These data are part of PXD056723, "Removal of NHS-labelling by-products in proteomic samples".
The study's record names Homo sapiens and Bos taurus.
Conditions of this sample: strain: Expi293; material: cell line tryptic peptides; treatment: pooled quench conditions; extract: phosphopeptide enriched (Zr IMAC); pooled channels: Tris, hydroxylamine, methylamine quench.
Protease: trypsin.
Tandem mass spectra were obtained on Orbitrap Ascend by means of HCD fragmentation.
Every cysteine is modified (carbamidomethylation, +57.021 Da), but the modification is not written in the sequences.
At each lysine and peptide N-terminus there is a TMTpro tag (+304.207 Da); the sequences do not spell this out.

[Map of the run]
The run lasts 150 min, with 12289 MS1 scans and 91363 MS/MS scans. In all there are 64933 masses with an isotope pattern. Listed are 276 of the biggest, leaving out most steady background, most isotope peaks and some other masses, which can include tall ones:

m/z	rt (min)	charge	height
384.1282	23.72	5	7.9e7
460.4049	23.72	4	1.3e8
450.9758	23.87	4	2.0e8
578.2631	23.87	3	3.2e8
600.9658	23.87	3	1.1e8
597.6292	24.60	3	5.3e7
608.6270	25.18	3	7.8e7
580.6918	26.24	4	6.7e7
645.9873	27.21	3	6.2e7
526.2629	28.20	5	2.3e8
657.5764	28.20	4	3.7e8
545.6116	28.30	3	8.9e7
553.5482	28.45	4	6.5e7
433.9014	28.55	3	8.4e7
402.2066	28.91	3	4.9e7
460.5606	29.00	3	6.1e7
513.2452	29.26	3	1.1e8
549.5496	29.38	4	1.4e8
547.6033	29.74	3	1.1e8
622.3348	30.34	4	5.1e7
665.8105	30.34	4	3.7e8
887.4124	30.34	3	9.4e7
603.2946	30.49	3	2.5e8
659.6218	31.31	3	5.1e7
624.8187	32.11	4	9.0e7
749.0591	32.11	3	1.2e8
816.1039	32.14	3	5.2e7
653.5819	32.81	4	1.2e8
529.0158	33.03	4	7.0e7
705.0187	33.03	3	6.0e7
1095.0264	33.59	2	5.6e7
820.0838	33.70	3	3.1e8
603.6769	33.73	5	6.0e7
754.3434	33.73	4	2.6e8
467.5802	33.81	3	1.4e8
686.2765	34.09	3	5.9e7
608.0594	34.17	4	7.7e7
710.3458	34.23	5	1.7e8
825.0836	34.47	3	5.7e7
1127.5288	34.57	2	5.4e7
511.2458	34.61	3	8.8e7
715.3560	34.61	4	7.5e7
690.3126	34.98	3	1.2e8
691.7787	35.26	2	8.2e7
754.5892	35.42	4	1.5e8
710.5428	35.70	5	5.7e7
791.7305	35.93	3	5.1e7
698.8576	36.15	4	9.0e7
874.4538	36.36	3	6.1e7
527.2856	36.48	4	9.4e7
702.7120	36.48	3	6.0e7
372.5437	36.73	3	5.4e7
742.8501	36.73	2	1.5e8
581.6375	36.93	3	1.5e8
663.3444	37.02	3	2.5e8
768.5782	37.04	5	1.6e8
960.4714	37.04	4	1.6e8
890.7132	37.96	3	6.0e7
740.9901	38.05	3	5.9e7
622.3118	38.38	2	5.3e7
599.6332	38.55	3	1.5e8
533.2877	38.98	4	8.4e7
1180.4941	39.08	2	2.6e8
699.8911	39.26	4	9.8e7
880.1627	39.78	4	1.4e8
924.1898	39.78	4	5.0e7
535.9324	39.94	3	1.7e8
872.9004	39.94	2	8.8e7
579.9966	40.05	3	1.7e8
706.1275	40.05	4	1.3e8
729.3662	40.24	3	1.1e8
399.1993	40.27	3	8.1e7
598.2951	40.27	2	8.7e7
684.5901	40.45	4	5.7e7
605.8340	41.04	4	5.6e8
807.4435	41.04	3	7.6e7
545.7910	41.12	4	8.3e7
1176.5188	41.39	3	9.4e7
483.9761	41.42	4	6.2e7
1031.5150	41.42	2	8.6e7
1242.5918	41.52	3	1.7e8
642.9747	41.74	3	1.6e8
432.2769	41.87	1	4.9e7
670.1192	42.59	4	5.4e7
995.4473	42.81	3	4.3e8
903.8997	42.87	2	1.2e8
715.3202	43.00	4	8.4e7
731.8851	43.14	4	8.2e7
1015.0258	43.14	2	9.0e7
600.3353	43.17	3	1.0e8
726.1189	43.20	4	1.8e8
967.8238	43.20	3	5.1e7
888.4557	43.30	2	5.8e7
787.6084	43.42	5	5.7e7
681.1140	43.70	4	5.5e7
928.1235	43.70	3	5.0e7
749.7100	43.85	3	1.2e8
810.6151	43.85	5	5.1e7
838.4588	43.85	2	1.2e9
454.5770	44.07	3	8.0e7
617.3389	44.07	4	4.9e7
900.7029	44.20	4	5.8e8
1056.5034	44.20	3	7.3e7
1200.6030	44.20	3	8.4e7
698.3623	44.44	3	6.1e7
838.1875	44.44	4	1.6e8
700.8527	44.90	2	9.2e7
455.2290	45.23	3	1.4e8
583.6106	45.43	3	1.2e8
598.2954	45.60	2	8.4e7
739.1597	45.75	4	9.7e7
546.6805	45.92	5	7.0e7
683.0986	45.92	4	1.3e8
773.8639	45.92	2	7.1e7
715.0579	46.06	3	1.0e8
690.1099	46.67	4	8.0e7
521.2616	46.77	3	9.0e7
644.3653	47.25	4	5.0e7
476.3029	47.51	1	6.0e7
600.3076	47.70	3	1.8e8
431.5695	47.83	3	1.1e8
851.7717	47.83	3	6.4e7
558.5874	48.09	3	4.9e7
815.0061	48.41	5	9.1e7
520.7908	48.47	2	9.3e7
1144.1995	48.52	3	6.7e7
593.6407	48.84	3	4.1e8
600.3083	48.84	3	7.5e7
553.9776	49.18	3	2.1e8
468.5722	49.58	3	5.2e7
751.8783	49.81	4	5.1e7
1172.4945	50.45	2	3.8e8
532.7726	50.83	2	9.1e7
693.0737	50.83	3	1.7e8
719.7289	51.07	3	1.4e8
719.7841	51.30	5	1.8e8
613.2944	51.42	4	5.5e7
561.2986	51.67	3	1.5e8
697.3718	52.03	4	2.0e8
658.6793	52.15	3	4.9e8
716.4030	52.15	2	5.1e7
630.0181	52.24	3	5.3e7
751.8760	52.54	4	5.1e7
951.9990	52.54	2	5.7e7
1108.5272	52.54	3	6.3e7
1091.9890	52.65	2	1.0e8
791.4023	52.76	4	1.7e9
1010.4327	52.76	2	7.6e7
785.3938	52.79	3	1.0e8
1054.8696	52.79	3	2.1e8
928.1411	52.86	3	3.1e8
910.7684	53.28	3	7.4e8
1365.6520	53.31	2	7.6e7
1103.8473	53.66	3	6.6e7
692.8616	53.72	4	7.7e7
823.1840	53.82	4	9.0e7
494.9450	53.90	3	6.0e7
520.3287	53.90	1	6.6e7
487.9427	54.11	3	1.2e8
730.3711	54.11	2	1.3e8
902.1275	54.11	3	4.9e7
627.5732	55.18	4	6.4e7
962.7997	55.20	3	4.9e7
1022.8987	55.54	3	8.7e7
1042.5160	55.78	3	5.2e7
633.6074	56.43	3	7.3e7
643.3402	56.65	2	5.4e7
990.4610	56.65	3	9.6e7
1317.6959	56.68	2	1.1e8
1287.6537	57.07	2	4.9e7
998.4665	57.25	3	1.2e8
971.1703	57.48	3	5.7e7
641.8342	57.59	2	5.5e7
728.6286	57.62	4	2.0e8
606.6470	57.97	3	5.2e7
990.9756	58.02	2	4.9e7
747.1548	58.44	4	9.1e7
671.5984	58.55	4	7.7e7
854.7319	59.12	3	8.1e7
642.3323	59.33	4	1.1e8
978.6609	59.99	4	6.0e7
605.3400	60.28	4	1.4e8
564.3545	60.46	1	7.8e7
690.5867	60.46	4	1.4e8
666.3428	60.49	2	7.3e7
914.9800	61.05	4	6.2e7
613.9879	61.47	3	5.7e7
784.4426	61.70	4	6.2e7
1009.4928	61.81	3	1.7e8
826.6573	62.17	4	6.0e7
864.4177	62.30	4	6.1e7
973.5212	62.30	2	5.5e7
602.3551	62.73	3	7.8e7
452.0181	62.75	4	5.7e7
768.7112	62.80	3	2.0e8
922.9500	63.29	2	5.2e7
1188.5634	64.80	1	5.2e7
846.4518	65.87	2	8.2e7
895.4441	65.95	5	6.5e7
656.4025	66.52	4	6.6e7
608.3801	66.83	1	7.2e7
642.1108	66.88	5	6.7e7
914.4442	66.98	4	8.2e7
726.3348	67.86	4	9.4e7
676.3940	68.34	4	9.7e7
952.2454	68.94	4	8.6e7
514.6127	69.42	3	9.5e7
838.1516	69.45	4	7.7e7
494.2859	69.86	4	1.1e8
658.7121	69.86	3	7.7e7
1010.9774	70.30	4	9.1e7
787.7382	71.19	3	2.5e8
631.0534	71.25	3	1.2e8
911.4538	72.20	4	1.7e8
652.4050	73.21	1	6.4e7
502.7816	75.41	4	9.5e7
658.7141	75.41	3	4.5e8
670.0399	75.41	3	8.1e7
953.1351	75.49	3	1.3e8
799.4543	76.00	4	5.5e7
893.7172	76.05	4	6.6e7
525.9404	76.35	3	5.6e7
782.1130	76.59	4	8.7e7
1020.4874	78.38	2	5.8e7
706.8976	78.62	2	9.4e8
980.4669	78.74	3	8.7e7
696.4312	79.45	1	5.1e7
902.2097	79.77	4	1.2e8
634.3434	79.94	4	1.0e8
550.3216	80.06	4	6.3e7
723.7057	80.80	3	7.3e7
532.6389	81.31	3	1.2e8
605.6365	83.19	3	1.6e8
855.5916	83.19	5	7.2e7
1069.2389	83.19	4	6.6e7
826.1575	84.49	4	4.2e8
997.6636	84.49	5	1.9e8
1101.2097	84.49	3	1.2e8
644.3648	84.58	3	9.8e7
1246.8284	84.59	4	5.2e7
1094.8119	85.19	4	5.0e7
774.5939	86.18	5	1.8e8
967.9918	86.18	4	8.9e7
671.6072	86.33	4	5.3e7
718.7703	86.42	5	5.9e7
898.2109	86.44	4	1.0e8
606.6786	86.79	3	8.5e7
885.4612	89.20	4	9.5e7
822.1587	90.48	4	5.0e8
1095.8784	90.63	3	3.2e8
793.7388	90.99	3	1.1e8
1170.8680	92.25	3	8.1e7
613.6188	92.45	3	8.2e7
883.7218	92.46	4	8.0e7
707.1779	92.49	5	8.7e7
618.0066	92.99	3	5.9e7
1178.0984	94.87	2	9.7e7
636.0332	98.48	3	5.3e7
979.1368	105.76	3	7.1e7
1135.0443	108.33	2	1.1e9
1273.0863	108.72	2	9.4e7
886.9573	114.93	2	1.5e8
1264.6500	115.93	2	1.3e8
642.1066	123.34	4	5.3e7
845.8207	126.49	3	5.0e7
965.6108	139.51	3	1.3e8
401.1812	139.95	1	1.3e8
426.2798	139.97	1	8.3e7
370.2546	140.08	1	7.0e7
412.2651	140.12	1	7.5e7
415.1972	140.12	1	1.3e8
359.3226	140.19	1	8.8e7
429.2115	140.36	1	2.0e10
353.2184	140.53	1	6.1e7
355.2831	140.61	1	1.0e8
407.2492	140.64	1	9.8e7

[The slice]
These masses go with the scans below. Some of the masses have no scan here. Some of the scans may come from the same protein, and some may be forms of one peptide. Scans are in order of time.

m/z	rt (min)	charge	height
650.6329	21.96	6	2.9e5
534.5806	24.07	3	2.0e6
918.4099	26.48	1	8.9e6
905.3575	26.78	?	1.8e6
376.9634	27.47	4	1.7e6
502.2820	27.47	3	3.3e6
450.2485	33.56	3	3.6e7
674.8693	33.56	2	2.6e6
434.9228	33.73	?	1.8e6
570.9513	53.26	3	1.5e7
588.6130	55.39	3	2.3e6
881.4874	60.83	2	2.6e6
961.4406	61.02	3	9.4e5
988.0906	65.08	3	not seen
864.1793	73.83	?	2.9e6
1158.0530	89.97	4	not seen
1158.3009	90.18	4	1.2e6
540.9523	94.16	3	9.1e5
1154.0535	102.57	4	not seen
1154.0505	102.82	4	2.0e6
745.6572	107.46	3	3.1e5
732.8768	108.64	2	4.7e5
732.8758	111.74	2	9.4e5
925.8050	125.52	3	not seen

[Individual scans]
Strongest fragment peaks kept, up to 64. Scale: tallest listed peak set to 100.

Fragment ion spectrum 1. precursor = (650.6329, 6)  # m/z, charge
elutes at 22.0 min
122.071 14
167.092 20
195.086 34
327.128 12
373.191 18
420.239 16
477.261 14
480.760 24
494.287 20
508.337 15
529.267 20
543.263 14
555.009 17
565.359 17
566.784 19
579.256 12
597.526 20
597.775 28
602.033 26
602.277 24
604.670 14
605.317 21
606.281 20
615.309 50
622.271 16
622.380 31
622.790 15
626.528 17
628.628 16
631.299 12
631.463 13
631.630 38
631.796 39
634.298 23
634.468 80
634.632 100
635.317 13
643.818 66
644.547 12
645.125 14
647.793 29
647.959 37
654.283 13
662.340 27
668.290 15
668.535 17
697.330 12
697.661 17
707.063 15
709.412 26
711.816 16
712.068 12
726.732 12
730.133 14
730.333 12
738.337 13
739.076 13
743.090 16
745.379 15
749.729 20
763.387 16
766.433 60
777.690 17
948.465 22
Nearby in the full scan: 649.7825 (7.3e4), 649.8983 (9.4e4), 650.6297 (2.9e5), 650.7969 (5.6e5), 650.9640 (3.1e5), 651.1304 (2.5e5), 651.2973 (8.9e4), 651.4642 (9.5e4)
Top candidate: DGQGTAGGHGS(ph)GGGQRPGGGHGSGGGQGPGDGHGSGGGK
Certainty: about even
Close rivals: DGQGTAGGHGSGGGQRPGGGHGS(ph)GGGQGPGDGHGSGGGK (less likely)
Fragments explained for the leading candidate:
508.337	y2
565.359	y3
622.380	y4
709.412	y5
766.433	y6
480.760	y8 2+
566.784	y10 2+
615.309	y11 2+
643.818	y12 2+
420.239	b1
477.261	b2
605.317	b3
662.340	b4
763.387	b5
948.465	b8
543.263	b9 2+
529.267	y9-H2O 2+
745.379	b5-H2O
606.281	b11-H3PO4 2+
634.298	parent-H3PO4 6+
647.793	parent-NH3 6+
327.128	int(GPGD)
634.468	parent-H3PO4 6+ iso1
634.632	parent-H3PO4 6+ iso2
647.959	parent-NH3 6+ iso1

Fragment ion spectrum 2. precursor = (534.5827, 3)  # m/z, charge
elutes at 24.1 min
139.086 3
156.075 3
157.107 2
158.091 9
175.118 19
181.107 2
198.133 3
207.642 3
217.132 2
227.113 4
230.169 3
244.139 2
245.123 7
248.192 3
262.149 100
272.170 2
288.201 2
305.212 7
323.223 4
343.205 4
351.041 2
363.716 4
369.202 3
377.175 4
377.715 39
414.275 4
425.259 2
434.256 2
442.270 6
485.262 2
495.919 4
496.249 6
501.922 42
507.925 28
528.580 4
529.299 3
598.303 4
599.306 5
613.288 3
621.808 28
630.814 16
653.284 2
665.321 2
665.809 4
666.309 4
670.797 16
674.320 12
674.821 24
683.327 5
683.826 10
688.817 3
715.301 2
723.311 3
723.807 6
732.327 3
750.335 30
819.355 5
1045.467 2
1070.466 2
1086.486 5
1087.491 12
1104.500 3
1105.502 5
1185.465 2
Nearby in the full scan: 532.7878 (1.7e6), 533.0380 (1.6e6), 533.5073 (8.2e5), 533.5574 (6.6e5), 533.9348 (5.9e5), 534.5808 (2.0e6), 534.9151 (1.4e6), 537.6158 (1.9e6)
Top candidate: HSRS(ph)PFEDSR
Certainty: almost certain
Close rivals: none in contention
Peaks accounted for:
175.118	y1
262.149	y2
377.175	y3
653.284	y5
750.335	y6
442.270	b1
529.299	b2
343.205	b3 2+
613.288	b7 2+
670.797	b8 2+
157.107	y1-H2O
158.091	y1-NH3
244.139	y2-H2O
245.123	y2-NH3
732.327	y6-H2O
819.355	y7-H3PO4
377.715	b4-H3PO4 2+
621.808	b8-H3PO4 2+
665.321	b9-H3PO4 2+
414.275	a1
501.922	parent-H3PO4 3+
528.580	parent-H2O 3+
305.212	intact tag

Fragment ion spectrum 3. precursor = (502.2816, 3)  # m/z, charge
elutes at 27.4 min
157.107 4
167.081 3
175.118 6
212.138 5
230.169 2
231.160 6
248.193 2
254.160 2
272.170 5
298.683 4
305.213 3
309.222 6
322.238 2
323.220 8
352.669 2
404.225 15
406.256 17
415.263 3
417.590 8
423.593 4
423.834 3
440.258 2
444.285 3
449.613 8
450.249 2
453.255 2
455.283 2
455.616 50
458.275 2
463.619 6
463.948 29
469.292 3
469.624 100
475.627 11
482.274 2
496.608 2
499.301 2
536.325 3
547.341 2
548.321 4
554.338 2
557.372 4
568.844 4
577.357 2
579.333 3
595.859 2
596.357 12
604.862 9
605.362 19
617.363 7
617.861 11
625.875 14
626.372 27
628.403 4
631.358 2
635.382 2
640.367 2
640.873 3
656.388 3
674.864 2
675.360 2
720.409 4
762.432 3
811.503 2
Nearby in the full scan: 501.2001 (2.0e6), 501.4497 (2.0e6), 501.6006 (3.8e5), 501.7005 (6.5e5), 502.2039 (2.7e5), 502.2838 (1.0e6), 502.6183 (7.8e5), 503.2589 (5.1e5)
Top candidate: RLAPS(ph)PARPR
Certainty: almost certain
Close rivals: none in contention
Peaks accounted for:
175.118	y1
272.170	y2
596.357	y5
298.683	y5 2+
231.160	b1 2+
323.220	b3 2+
157.107	y1-H2O
254.160	y2-H2O
579.333	y5-NH3
762.432	y7-H3PO4
557.372	b2-NH3
628.403	b3-NH3
811.503	b5-H3PO4
406.256	b5-H3PO4 2+
469.624	parent-H3PO4 3+
496.608	parent-NH3 3+
305.213	intact tag

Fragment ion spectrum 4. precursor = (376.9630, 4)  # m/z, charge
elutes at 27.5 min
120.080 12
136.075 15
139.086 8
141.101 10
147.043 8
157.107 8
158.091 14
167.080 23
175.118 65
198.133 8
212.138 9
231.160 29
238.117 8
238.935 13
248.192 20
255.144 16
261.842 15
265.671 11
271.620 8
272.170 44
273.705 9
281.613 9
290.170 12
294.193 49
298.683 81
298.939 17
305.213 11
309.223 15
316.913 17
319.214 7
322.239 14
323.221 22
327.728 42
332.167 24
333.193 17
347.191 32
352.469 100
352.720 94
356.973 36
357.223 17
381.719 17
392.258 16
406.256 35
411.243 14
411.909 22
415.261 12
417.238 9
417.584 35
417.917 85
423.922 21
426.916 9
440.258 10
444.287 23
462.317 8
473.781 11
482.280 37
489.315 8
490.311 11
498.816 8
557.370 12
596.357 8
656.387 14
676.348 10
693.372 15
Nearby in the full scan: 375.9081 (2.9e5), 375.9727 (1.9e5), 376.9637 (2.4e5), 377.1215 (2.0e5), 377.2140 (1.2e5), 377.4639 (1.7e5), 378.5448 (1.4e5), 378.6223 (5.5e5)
The same neutral mass as scan 3, in a different charge state and at about the same time. Shared peaks include scan 3's b1 2+, b3 2+, y1, y2, y5 and y5 2+.
Top candidate: RLAPS(ph)PARPR
Certainty: almost certain
Close rivals: none in contention
Peaks accounted for:
175.118	y1
272.170	y2
596.357	y5
298.683	y5 2+
231.160	b1 2+
323.221	b3 2+
157.107	y1-H2O
158.091	y1-NH3
255.144	y2-NH3
411.243	y3-NH3
482.280	y4-NH3
290.170	y5-NH3 2+
333.193	y6-H3PO4 2+
381.719	y7-H3PO4 2+
417.238	y8-H3PO4 2+
473.781	y9-H3PO4 2+
557.370	b2-NH3
406.256	b5-H3PO4 2+
352.469	parent-H3PO4 4+
305.213	intact tag
352.720	parent-H3PO4 4+ iso1

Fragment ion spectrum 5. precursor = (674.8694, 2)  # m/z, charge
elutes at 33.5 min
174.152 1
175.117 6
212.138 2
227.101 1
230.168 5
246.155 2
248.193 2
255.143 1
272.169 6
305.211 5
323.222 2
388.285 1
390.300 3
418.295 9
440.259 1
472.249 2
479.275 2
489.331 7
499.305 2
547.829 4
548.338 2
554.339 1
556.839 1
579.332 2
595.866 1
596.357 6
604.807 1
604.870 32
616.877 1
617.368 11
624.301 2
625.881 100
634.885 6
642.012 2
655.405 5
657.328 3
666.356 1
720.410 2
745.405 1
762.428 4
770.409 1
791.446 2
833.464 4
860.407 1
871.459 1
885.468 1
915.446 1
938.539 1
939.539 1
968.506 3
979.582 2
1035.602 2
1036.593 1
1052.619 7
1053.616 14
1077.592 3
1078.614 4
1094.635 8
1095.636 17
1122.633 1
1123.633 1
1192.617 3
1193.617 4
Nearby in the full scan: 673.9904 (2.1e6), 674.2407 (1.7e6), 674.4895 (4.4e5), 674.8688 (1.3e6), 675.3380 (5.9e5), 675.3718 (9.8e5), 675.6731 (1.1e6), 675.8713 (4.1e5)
Against scan 4, the neutral mass is about 156.10 Da lighter. Shared peaks include that scan's y1, y2 and y5.
Top candidate: LAPS(ph)PARPR
Certainty: almost certain
Close rivals: none in contention
Peaks accounted for:
175.117	y1
272.169	y2
499.305	y4
596.357	y5
860.407	y7
418.295	b1
489.331	b2
255.143	y2-NH3
579.332	y5-NH3
762.428	y7-H3PO4
833.464	y8-H3PO4
655.405	b4-H3PO4
390.300	a1
625.881	parent-H3PO4 2+
666.356	parent-NH3 2+
305.211	intact tag

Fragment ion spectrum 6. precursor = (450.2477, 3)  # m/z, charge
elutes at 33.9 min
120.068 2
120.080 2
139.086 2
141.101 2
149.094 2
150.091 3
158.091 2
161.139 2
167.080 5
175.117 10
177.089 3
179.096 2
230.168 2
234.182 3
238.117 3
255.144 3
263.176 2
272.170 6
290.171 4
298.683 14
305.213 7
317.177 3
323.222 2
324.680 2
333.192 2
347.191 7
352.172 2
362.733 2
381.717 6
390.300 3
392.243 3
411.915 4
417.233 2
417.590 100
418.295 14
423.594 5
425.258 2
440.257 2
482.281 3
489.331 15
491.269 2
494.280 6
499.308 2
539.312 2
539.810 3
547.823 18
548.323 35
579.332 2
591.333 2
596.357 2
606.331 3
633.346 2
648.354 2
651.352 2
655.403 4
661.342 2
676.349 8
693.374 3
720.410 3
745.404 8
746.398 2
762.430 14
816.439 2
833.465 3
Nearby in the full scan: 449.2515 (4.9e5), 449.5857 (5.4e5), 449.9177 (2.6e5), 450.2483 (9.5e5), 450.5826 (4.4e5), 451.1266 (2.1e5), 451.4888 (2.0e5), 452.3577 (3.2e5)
Same neutral mass as scan 5, at another charge and at about the same time. Shared peaks include that scan's b1, b2, y1, y2, y4 and y5.
Top candidate: LAPS(ph)PARPR
Certainty: almost certain
Close rivals: none in contention
Peaks accounted for:
175.117	y1
272.170	y2
499.308	y4
596.357	y5
298.683	y5 2+
418.295	b1
489.331	b2
158.091	y1-NH3
255.144	y2-NH3
482.281	y4-NH3
579.332	y5-NH3
290.171	y5-NH3 2+
333.192	y6-H3PO4 2+
762.430	y7-H3PO4
381.717	y7-H3PO4 2+
833.465	y8-H3PO4
417.233	y8-H3PO4 2+
655.403	b4-H3PO4
390.300	a1
417.590	parent-H3PO4 3+
305.213	intact tag

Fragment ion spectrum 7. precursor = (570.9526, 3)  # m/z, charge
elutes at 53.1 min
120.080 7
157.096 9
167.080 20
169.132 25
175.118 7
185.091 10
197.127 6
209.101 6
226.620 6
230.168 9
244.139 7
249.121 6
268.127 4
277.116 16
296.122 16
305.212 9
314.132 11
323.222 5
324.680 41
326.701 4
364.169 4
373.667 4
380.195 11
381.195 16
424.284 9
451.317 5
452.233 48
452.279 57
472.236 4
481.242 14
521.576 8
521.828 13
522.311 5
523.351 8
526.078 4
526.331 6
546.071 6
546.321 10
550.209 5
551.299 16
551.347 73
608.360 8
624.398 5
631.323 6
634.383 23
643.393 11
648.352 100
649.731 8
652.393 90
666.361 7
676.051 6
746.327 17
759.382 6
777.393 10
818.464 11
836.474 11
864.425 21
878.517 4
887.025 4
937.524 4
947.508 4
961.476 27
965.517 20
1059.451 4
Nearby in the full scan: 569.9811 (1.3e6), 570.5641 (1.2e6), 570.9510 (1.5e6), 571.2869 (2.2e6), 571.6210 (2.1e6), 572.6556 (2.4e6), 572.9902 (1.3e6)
Top candidate: FVTPSEPVAHS(ph)R
Certainty: almost certain
Close rivals: none in contention
Peaks accounted for:
175.118	y1
550.209	y4
746.327	y6
373.667	y6 2+
1059.451	y9
452.279	b1
551.347	b2
652.393	b3
836.474	b5
965.517	b6
244.139	y2-H3PO4
381.195	y3-H3PO4
452.233	y4-H3PO4
226.620	y4-H3PO4 2+
551.299	y5-H3PO4
648.352	y6-H3PO4
324.680	y6-H3PO4 2+
777.393	y7-H3PO4
864.425	y8-H3PO4
961.476	y9-H3PO4
481.242	y9-H3PO4 2+
634.383	b3-H2O
818.464	b5-H2O
947.508	b6-H2O
424.284	a1
523.351	a2
624.398	a3
937.524	a6
157.096	int(PS-CO)
167.080	int(PS-H2O)
169.132	int(PV-CO)
185.091	int(PS)
197.127	int(PV)
209.101	int(AH)
296.122	int(PSE-H2O)
314.132	int(PSE)
120.080	imm F
305.212	intact tag

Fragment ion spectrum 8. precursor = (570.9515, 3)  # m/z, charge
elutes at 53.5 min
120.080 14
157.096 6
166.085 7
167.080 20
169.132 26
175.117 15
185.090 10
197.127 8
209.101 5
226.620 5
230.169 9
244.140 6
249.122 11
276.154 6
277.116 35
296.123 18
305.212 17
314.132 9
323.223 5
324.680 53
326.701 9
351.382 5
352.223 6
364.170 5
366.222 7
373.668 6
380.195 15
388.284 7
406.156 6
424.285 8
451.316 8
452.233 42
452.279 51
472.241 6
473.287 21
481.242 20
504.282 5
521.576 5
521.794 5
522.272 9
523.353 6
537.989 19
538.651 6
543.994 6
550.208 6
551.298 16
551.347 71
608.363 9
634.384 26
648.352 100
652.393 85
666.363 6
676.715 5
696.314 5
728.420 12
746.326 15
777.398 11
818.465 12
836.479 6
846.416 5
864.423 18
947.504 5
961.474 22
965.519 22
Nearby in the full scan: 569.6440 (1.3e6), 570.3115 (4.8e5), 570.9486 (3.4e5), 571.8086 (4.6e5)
Same precursor as scan 7 and at about the same time. Shared peaks include scan 7's b2, b3, b5, b6, y1, y4, y6 and y6 2+.
Top candidate: FVTPSEPVAHS(ph)R
Certainty: almost certain
Close rivals: none in contention
Peaks accounted for:
175.117	y1
550.208	y4
746.326	y6
373.668	y6 2+
452.279	b1
551.347	b2
652.393	b3
836.479	b5
965.519	b6
244.140	y2-H3PO4
452.233	y4-H3PO4
226.620	y4-H3PO4 2+
551.298	y5-H3PO4
276.154	y5-H3PO4 2+
648.352	y6-H3PO4
324.680	y6-H3PO4 2+
777.398	y7-H3PO4
864.423	y8-H3PO4
961.474	y9-H3PO4
481.242	y9-H3PO4 2+
634.384	b3-H2O
818.465	b5-H2O
947.504	b6-H2O
424.285	a1
523.353	a2
157.096	int(PS-CO)
167.080	int(PS-H2O)
169.132	int(PV-CO)
185.090	int(PS)
197.127	int(PV)
209.101	int(AH)
296.123	int(PSE-H2O)
314.132	int(PSE)
120.080	imm F
305.212	intact tag

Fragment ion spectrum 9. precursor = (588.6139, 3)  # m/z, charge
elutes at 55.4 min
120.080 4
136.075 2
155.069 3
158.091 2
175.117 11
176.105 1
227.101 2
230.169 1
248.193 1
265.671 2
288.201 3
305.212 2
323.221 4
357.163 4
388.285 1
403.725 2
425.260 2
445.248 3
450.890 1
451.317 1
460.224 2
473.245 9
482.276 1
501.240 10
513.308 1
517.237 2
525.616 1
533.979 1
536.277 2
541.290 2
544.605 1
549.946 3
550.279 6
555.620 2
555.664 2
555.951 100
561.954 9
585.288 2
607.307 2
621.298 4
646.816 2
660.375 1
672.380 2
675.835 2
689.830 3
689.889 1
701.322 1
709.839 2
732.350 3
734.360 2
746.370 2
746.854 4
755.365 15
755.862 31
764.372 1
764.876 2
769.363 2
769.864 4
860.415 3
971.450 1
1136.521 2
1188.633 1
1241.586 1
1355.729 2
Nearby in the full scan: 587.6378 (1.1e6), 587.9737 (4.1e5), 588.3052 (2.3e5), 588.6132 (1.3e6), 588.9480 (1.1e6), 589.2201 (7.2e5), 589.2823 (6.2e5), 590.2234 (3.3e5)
Top candidate: S(ph)RFEQFCHLR
Certainty: almost certain
Close rivals: none in contention
Peaks accounted for:
175.117	y1
288.201	y2
425.260	y3
585.288	y4
732.350	y5
860.415	y6
1136.521	y8
646.816	y9 2+
158.091	y1-NH3
971.450	y7-H2O
265.671	b2-H3PO4 2+
403.725	b4-H3PO4 2+
541.290	b6-H3PO4 2+
1241.586	b7-H3PO4
621.298	b7-H3PO4 2+
689.830	b8-H3PO4 2+
746.370	b9-H3PO4 2+
555.951	parent-H3PO4 3+
120.080	imm F
305.212	intact tag

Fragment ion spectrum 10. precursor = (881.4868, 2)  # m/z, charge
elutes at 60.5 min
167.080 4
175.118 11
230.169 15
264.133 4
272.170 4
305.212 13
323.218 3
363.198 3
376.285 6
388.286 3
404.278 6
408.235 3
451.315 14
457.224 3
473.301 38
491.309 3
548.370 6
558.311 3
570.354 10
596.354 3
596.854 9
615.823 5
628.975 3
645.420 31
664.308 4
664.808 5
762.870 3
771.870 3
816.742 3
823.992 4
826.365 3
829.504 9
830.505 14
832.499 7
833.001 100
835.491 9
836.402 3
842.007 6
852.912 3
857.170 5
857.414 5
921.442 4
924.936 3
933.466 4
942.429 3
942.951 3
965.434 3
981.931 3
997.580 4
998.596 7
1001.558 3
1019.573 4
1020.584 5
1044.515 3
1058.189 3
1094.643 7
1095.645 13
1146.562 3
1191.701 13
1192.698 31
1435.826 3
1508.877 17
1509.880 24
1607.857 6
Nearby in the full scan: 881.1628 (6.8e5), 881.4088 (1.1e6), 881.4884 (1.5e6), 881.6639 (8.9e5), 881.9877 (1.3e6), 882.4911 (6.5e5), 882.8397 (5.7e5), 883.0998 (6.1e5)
Top candidate: VS(ph)PPPAPSPPK
Certainty: almost certain
Close rivals: none in contention
Peaks accounted for:
451.315	y1
548.370	y2
645.420	y3
829.504	y5
997.580	y7
1094.643	y8
1191.701	y9
596.354	y9 2+
404.278	b1
933.466	b6
473.301	b2-H3PO4
570.354	b3-H3PO4
835.491	b6-H3PO4
1019.573	b8-H3PO4
376.285	a1
832.499	parent-H3PO4 2+
363.198	int(PPPA)
305.212	intact tag
1020.584	b8-H3PO4 iso1

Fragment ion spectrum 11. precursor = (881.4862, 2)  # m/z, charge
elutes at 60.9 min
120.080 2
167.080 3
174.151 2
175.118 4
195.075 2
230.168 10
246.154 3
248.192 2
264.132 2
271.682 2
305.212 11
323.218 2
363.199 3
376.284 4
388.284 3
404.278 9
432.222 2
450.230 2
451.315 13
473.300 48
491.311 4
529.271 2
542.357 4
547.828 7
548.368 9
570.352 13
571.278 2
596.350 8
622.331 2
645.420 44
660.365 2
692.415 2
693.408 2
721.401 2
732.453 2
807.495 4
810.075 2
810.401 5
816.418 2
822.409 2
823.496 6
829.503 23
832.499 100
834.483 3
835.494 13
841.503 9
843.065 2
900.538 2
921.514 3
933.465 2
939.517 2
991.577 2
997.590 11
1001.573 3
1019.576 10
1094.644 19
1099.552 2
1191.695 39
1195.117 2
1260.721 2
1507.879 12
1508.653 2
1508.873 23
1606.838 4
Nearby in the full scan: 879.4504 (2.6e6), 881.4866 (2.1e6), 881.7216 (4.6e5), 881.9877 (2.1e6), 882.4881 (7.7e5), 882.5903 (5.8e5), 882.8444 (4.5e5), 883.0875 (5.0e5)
Same precursor as scan 10 and at about the same time. Shared peaks include scan 10's y1, y2, y3, y5, y7, y8, y9 and y9 2+.
Top candidate: VS(ph)PPPAPSPPK
Certainty: almost certain
Close rivals: none in contention
Peaks accounted for:
451.315	y1
548.368	y2
645.420	y3
732.453	y4
829.503	y5
900.538	y6
997.590	y7
1094.644	y8
547.828	y8 2+
1191.695	y9
596.350	y9 2+
404.278	b1
571.278	b2
933.465	b6
1260.721	y10-H3PO4
473.300	b2-H3PO4
570.352	b3-H3PO4
835.494	b6-H3PO4
1019.576	b8-H3PO4
376.284	a1
832.499	parent-H3PO4 2+
363.199	int(PPPA)
450.230	int(PPAPS)
305.212	intact tag

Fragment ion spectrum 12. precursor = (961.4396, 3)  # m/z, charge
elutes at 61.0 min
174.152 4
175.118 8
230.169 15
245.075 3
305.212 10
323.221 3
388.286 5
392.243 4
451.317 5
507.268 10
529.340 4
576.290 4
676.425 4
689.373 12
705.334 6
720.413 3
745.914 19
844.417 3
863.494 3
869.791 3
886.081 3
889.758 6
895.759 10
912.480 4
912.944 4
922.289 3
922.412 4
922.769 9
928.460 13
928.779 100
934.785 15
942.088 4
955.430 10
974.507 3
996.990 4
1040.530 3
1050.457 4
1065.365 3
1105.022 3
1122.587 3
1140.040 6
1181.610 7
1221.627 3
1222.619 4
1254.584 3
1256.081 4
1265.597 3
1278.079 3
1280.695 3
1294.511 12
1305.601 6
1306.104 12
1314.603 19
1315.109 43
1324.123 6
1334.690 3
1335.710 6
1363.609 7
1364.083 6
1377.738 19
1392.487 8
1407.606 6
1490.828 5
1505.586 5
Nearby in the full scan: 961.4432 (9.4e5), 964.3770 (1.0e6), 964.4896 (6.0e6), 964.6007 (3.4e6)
Top candidate: SDS(ph)ESEEEDLPVGEEVCKR
Certainty: highly likely
Close rivals: SDSES(ph)EEEDLPVGEEVCKR (less likely)
Fragments explained for the leading candidate:
175.118	y1
1181.610	y7
1280.695	y8
1377.738	y9
689.373	y9 2+
1490.828	y10
745.914	y10 2+
996.990	y14 2+
1105.022	y16 2+
392.243	b1
507.268	b2
1392.487	b9
1505.586	b10
576.290	b3-H3PO4
705.334	b4-H3PO4
1050.457	b7-H3PO4
1294.511	b9-H3PO4
1407.606	b10-H3PO4
1305.601	b18-H3PO4 2+
928.779	parent-H3PO4 3+
955.430	parent-H2O 3+
245.075	int(ED)
305.212	intact tag
1306.104	b18-H3PO4 2+ iso1

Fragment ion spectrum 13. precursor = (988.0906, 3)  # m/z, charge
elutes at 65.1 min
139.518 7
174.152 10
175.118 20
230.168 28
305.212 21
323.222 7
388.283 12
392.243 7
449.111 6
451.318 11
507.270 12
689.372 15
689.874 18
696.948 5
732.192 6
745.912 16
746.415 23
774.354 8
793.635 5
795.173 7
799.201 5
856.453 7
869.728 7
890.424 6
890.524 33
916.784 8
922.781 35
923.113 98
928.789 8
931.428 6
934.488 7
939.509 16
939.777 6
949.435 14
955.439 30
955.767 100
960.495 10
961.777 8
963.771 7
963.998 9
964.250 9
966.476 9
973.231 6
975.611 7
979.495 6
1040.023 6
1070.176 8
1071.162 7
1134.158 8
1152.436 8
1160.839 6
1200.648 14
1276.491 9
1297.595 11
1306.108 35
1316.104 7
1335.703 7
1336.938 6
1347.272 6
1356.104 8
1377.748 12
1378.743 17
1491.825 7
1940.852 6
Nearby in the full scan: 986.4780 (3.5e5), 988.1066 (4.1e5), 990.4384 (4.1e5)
Relative to scan 12, the neutral mass is about 79.95 Da heavier. The peaks in common include that scan's b1, b2, y1, y9, y9 2+ and y10 2+.
Top candidate: SDS(ph)ES(ph)EEEDLPVGEEVCKR
Certainty: highly likely
Close rivals: none in contention
Peaks accounted for:
175.118	y1
1377.748	y9
689.372	y9 2+
745.912	y10 2+
392.243	b1
507.270	b2
955.439	parent-H3PO4 3+
305.212	intact tag
689.874	y9 2+ iso1
746.415	y10 2+ iso1
1378.743	y9 iso1

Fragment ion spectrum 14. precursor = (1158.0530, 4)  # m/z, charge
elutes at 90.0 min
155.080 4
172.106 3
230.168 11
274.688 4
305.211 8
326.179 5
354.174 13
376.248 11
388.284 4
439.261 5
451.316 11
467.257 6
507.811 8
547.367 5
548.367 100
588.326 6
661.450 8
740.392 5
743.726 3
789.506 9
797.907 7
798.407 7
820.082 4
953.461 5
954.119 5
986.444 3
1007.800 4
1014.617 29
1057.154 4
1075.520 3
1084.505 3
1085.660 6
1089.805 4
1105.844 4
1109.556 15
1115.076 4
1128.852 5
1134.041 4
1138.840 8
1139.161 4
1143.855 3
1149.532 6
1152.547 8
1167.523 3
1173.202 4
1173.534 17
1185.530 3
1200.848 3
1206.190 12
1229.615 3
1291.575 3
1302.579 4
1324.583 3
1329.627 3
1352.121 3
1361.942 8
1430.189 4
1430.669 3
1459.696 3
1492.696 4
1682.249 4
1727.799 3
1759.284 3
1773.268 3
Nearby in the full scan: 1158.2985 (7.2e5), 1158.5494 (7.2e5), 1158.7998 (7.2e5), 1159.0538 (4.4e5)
Top candidate: APDTNKEDDSKDNDSES(ph)DYM(ox)FMAPGAGAIPK
Certainty: less likely
Close rivals: APDTNKEDDSKDNDS(ph)ESDYM(ox)FMAPGAGAIPK (less likely); APDTNKEDDSKDNDSESDY(ph)M(ox)FMAPGAGAIPK (less likely); APDTNKEDDSKDNDSESDY(ph)MFM(ox)APGAGAIPK (less likely)
Fragments explained for the leading candidate:
451.316	y1
548.367	y2
274.688	y2 2+
661.450	y3
789.506	y5
1014.617	y8
507.811	y8 2+
1085.660	y9
376.248	b1
588.326	b3
740.392	b8 2+
797.907	b9 2+
1115.076	b12 2+
743.726	b12 3+
1229.615	b14 2+
820.082	b14 3+
1759.284	b23-H3PO4 2+
155.080	int(PG)
354.174	int(PGAGA)
467.257	int(PGAGAI)
305.211	intact tag
798.407	b9 2+ iso1

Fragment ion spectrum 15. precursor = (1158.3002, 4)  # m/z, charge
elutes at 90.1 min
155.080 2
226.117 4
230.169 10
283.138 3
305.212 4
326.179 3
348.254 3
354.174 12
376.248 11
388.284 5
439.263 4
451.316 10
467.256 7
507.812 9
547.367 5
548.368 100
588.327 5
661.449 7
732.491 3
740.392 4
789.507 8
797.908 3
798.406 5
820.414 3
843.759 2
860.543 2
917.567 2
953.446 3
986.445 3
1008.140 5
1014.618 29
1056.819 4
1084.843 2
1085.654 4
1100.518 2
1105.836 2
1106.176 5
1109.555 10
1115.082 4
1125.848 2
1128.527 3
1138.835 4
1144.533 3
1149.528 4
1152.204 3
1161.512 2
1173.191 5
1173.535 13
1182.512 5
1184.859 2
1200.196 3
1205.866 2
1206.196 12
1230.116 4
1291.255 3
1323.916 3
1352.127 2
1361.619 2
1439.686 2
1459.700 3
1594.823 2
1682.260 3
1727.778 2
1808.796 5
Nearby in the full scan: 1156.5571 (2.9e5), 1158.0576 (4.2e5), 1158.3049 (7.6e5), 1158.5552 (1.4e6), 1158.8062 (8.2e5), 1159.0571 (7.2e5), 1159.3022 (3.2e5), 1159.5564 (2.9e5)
Top candidate: APDTNKEDDSKDNDSES(ph)DYM(ox)FMAPGAGAIPK at M+1
Certainty: less likely
Close rivals: APDTNKEDDSKDNDS(ph)ESDYM(ox)FMAPGAGAIPK at M+1 (less likely); APDTNKEDDSKDNDS(ph)ESDYMFM(ox)APGAGAIPK at M+1 (less likely); APDTNKEDDSKDNDSESDY(ph)M(ox)FMAPGAGAIPK at M+1 (less likely)
Fragments explained for the leading candidate:
451.316	y1
548.368	y2
661.449	y3
732.491	y4
789.507	y5
860.543	y6
917.567	y7
1014.618	y8
507.812	y8 2+
1085.654	y9
376.248	b1
588.327	b3
740.392	b8 2+
797.908	b9 2+
1115.082	b12 2+
1205.866	b23 3+
348.254	a1
155.080	int(PG)
226.117	int(APG)
283.138	int(PGAG)
354.174	int(PGAGA)
467.256	int(PGAGAI)
305.212	intact tag
798.406	b9 2+ iso1
1206.196	b23 3+ iso1

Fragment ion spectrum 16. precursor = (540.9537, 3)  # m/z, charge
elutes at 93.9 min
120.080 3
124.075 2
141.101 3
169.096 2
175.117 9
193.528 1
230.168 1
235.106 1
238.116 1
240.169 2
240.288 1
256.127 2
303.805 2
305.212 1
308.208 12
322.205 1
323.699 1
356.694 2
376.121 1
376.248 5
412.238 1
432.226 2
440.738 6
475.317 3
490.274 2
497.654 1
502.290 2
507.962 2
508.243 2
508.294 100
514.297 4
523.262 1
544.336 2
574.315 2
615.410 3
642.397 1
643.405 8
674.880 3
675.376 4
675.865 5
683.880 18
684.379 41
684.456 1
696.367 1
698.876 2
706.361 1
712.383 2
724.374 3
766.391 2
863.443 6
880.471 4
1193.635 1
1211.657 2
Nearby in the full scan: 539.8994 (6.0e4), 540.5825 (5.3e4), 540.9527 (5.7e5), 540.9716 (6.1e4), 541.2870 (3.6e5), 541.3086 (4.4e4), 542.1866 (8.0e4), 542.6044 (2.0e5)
Top candidate: AVS(ph)VPASFFRR
Certainty: almost certain
Close rivals: none in contention
Peaks accounted for:
175.117	y1
712.383	y5
356.694	y5 2+
880.471	y7
440.738	y7 2+
490.274	y8 2+
376.248	b1
475.317	b2
766.391	y6-NH3
863.443	y7-NH3
432.226	y7-NH3 2+
574.315	y10-H3PO4 2+
544.336	b3-H3PO4
643.405	b4-H3PO4
674.880	b10-H3PO4 2+
508.294	parent-H3PO4 3+
141.101	int(PA-CO)
169.096	int(PA)
235.106	int(SF)
238.116	int(PAS-H2O)
256.127	int(PAS)
706.361	int(PASFFR)
120.080	imm F
305.212	intact tag
675.376	b10-H3PO4 2+ iso1

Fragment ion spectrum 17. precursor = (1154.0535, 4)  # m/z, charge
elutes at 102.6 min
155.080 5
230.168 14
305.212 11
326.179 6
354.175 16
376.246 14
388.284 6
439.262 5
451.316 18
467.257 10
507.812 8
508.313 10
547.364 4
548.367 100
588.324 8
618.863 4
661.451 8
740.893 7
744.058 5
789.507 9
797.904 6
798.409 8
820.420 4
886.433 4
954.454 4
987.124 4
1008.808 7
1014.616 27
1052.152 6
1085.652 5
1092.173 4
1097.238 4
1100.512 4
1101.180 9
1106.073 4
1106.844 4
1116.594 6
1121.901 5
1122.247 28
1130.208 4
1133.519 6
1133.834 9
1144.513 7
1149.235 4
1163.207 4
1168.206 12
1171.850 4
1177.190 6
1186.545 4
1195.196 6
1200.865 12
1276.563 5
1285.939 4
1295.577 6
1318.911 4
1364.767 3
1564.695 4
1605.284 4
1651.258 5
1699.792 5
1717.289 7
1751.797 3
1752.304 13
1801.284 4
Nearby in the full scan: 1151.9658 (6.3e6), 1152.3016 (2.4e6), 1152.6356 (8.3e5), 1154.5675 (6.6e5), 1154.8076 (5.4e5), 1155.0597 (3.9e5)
Top candidate: APDTNKEDDS(ph)KDNDSESDYMFMAPGAGAIPK
Certainty: about even
Close rivals: APDTNKEDDSKDNDSES(ph)DYMFMAPGAGAIPK (less likely); APDTNKEDDSKDNDS(ph)ESDYMFMAPGAGAIPK (less likely); APDTNKEDDSKDNDSESDY(ph)MFMAPGAGAIPK (less likely)
Fragments explained for the leading candidate:
451.316	y1
548.367	y2
661.451	y3
789.507	y5
1014.616	y8
507.812	y8 2+
1085.652	y9
376.246	b1
588.324	b3
797.904	b9 2+
1144.513	y19-NH3 2+
1106.073	b12-H3PO4 2+
354.175	int(PGAGA)
467.257	int(PGAGAI)
305.212	intact tag
798.409	b9 2+ iso1

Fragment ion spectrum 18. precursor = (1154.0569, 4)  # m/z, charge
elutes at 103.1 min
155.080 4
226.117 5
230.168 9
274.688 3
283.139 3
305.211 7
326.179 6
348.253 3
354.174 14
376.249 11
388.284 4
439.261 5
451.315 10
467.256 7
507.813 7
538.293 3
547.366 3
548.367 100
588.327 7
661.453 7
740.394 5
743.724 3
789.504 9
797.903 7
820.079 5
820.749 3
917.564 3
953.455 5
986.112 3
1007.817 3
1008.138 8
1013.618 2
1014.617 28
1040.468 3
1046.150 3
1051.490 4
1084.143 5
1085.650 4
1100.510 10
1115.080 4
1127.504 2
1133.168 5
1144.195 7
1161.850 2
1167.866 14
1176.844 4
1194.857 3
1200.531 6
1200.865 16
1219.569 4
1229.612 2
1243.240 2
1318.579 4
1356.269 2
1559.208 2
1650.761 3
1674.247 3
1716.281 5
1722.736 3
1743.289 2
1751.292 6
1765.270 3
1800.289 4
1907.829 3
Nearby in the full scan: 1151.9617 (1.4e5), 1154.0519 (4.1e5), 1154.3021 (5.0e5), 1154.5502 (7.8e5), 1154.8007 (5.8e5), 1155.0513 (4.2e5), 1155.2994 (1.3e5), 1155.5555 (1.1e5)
Top candidate: APDTNKEDDSKDNDSES(ph)DYMFMAPGAGAIPK
Certainty: about even
Close rivals: APDTNKEDDSKDNDS(ph)ESDYMFMAPGAGAIPK (less likely); APDTNKEDDSKDNDSESDY(ph)MFMAPGAGAIPK (less likely)
Fragments explained for the leading candidate:
451.315	y1
548.367	y2
274.688	y2 2+
661.453	y3
789.504	y5
917.564	y7
1014.617	y8
507.813	y8 2+
1085.650	y9
376.249	b1
588.327	b3
740.394	b8 2+
797.903	b9 2+
1115.080	b12 2+
743.724	b12 3+
1229.612	b14 2+
820.079	b14 3+
986.112	b18 3+
1040.468	b19 3+
1084.143	b20 3+
1133.168	b21 3+
1176.844	b22 3+
1800.289	b23 2+
1200.531	b23 3+
1559.208	y23-NH3 2+
1751.292	b23-H3PO4 2+
348.253	a1
155.080	int(PG)
226.117	int(APG)
283.139	int(PGAG)
354.174	int(PGAGA)
467.256	int(PGAGAI)
305.211	intact tag
1200.865	b23 3+ iso1

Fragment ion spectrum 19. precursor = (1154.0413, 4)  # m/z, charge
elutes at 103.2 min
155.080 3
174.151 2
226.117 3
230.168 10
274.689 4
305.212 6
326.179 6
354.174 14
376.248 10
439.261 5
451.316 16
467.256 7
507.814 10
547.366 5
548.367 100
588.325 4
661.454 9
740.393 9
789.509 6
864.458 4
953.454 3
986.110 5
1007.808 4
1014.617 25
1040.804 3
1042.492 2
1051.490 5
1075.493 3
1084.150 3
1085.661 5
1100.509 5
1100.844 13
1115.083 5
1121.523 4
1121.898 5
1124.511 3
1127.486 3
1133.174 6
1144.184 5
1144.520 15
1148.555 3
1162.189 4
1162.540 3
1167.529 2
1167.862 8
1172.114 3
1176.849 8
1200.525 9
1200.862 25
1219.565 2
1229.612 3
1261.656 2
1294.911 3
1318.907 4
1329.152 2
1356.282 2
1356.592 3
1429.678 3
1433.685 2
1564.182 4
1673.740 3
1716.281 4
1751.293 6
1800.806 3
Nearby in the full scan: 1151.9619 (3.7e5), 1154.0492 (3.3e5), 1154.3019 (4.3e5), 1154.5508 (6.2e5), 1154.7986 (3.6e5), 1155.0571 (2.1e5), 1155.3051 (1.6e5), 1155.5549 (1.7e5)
Top candidate: APDTNKEDDSKDNDS(ph)ESDYMFMAPGAGAIPK
Certainty: about even
Close rivals: APDTNKEDDSKDNDSES(ph)DYMFMAPGAGAIPK (about even)
Fragments explained for the leading candidate:
451.316	y1
548.367	y2
274.689	y2 2+
661.454	y3
789.509	y5
1014.617	y8
507.814	y8 2+
1085.661	y9
376.248	b1
588.325	b3
740.393	b8 2+
1115.083	b12 2+
1172.114	b13 2+
1229.612	b14 2+
986.110	b18 3+
1084.150	b20 3+
1133.174	b21 3+
1176.849	b22 3+
1200.525	b23 3+
1127.486	y18-NH3 2+
1429.678	b18-H3PO4 2+
1751.293	b23-H3PO4 2+
155.080	int(PG)
226.117	int(APG)
354.174	int(PGAGA)
467.256	int(PGAGAI)
305.212	intact tag
1200.862	b23 3+ iso1

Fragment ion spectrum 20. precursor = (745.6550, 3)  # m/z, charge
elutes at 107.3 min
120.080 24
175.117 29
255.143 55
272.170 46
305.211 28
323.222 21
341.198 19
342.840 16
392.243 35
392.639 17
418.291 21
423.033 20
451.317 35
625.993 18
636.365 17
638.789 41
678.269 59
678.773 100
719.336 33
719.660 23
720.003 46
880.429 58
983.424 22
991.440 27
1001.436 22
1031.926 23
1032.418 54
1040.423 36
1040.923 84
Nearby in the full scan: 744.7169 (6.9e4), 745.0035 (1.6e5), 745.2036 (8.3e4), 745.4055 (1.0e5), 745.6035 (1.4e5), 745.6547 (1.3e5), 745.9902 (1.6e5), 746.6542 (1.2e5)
Top candidate: SPFEDSRGY(ph)MMMFPR
Certainty: about even
Close rivals: SPFEDS(ph)RGYMMMFPR (less likely)
Fragments explained for the leading candidate:
175.117	y1
272.170	y2
678.269	y10 2+
392.243	b1
636.365	b3
880.429	b5
255.143	y2-NH3
120.080	imm F
305.211	intact tag

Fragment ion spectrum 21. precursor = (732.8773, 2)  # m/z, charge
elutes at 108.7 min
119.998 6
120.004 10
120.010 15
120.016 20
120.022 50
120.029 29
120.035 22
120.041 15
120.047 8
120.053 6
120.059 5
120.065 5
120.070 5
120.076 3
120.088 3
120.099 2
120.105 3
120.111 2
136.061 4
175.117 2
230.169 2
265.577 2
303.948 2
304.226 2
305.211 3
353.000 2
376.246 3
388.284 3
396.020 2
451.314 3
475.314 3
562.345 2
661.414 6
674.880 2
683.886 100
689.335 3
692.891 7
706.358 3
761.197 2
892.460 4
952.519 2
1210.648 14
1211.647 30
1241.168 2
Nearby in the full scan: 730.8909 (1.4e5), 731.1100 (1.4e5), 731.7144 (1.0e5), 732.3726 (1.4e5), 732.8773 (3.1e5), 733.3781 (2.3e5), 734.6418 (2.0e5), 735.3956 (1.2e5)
Compared with scan 16, the neutral mass is about 156.10 Da lighter. Recurring here: that scan's b1, b2 and y1.
Top candidate: AVSVPAS(ph)FFR
Certainty: almost certain
Close rivals: none in contention
Peaks accounted for:
175.117	y1
376.246	b1
475.314	b2
562.345	b3
661.414	b4
706.358	y6-H3PO4
892.460	y8-H3PO4
683.886	parent-H3PO4 2+
305.211	intact tag

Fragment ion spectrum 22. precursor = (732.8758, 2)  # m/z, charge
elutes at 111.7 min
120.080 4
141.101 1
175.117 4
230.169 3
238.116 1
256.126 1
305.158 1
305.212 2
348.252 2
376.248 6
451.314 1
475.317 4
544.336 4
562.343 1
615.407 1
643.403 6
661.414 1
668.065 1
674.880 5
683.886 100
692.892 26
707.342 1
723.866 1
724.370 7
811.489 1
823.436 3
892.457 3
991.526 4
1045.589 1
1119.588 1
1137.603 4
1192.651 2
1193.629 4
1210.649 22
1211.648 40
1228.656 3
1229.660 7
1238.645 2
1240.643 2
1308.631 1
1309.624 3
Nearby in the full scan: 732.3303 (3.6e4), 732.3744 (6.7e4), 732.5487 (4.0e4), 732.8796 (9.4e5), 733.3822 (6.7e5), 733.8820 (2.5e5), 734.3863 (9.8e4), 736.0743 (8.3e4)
Same precursor as scan 21, but 3 min later. A modification may sit on another residue here, which would move the fragments between the two sites. The peaks in common include that scan's b1, b2 and y1.
Top candidate: AVS(ph)VPASFFR
Certainty: almost certain
Close rivals: none in contention
Peaks accounted for:
175.117	y1
724.370	y6
823.436	y7
376.248	b1
475.317	b2
305.158	y2-NH3
707.342	y6-NH3
892.457	y8-H3PO4
991.526	y9-H3PO4
544.336	b3-H3PO4
643.403	b4-H3PO4
811.489	b6-H3PO4
1045.589	b8-H3PO4
1192.651	b9-H3PO4
348.252	a1
683.886	parent-H3PO4 2+
723.866	parent-H2O 2+
238.116	int(PAS-H2O)
256.126	int(PAS)
120.080	imm F
305.212	intact tag

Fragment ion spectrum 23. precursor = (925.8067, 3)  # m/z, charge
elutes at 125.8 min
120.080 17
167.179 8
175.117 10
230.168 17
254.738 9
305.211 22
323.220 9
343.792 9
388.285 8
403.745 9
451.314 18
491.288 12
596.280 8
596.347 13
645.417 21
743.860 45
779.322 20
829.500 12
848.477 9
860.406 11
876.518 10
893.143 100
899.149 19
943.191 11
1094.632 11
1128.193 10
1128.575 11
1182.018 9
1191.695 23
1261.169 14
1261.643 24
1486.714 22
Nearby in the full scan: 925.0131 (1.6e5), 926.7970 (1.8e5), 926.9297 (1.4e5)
Compared with scan 10, this peptide measures about 1013.44 Da heavier. The peaks in common include that scan's y1, y3, y5, y8, y9 and y9 2+.
Top candidate: GYMMMFPRVS(ph)PPPAPSPPK
Certainty: highly likely
Close rivals: none in contention
Peaks accounted for:
451.314	y1
645.417	y3
829.500	y5
1094.632	y8
1191.695	y9
596.347	y9 2+
1486.714	b10-H3PO4
743.860	b10-H3PO4 2+
893.143	parent-H3PO4 3+
120.080	imm F
305.211	intact tag

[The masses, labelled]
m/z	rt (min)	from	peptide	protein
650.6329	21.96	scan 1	DGQGTAGGHGS(ph)GGGQRPGGGHGSGGGQGPGDGHGSGGGK (site uncertain)	IRS4
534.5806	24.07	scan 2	HSRS(ph)PFEDSR	IRS4
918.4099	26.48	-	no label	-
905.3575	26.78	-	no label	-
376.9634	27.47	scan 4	RLAPS(ph)PARPR	IRS4
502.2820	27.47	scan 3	RLAPS(ph)PARPR	IRS4
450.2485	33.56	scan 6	LAPS(ph)PARPR	IRS4
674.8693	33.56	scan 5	LAPS(ph)PARPR	IRS4
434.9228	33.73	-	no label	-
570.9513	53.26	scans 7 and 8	FVTPSEPVAHS(ph)R	IRS4
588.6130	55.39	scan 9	S(ph)RFEQFCHLR	IRS4
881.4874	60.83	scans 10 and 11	VS(ph)PPPAPSPPK	IRS4
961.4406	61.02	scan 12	SDS(ph)ESEEEDLPVGEEVCKR (site uncertain)	IRS4
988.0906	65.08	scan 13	SDS(ph)ES(ph)EEEDLPVGEEVCKR	IRS4
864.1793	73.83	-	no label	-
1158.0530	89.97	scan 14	APDTNKEDDSKDNDSES(ph)DYM(ox)FMAPGAGAIPK (site uncertain)	IRS4
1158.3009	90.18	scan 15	APDTNKEDDSKDNDSES(ph)DYM(ox)FMAPGAGAIPK at M+1 (only a guess)	IRS4, if the peptide is right
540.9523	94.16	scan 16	AVS(ph)VPASFFRR	IRS4
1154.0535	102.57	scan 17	APDTNKEDDS(ph)KDNDSESDYMFMAPGAGAIPK (site uncertain)	IRS4
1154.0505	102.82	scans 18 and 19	APDTNKEDDSKDNDS(ph)ESDYMFMAPGAGAIPK (site uncertain)	IRS4
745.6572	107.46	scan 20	SPFEDSRGY(ph)MMMFPR (site uncertain)	IRS4
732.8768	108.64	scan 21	AVSVPAS(ph)FFR	IRS4
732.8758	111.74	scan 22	AVS(ph)VPASFFR	IRS4
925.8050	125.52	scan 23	GYMMMFPRVS(ph)PPPAPSPPK	IRS4

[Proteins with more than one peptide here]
- Scans 1, 2, 3, 4, 5, 6, 7, 8, 9, 10, 11, 12, 13, 14, 16, 17, 18, 19, 20, 21, 22 and 23: 13 peptides of Insulin receptor substrate 4 (IRS4, O14654). These scans cover residues 64-82, 375-384, 399-410, 425-444, 548-586 and 732-791 of its 1257 residues. Scan 15 may belong here too.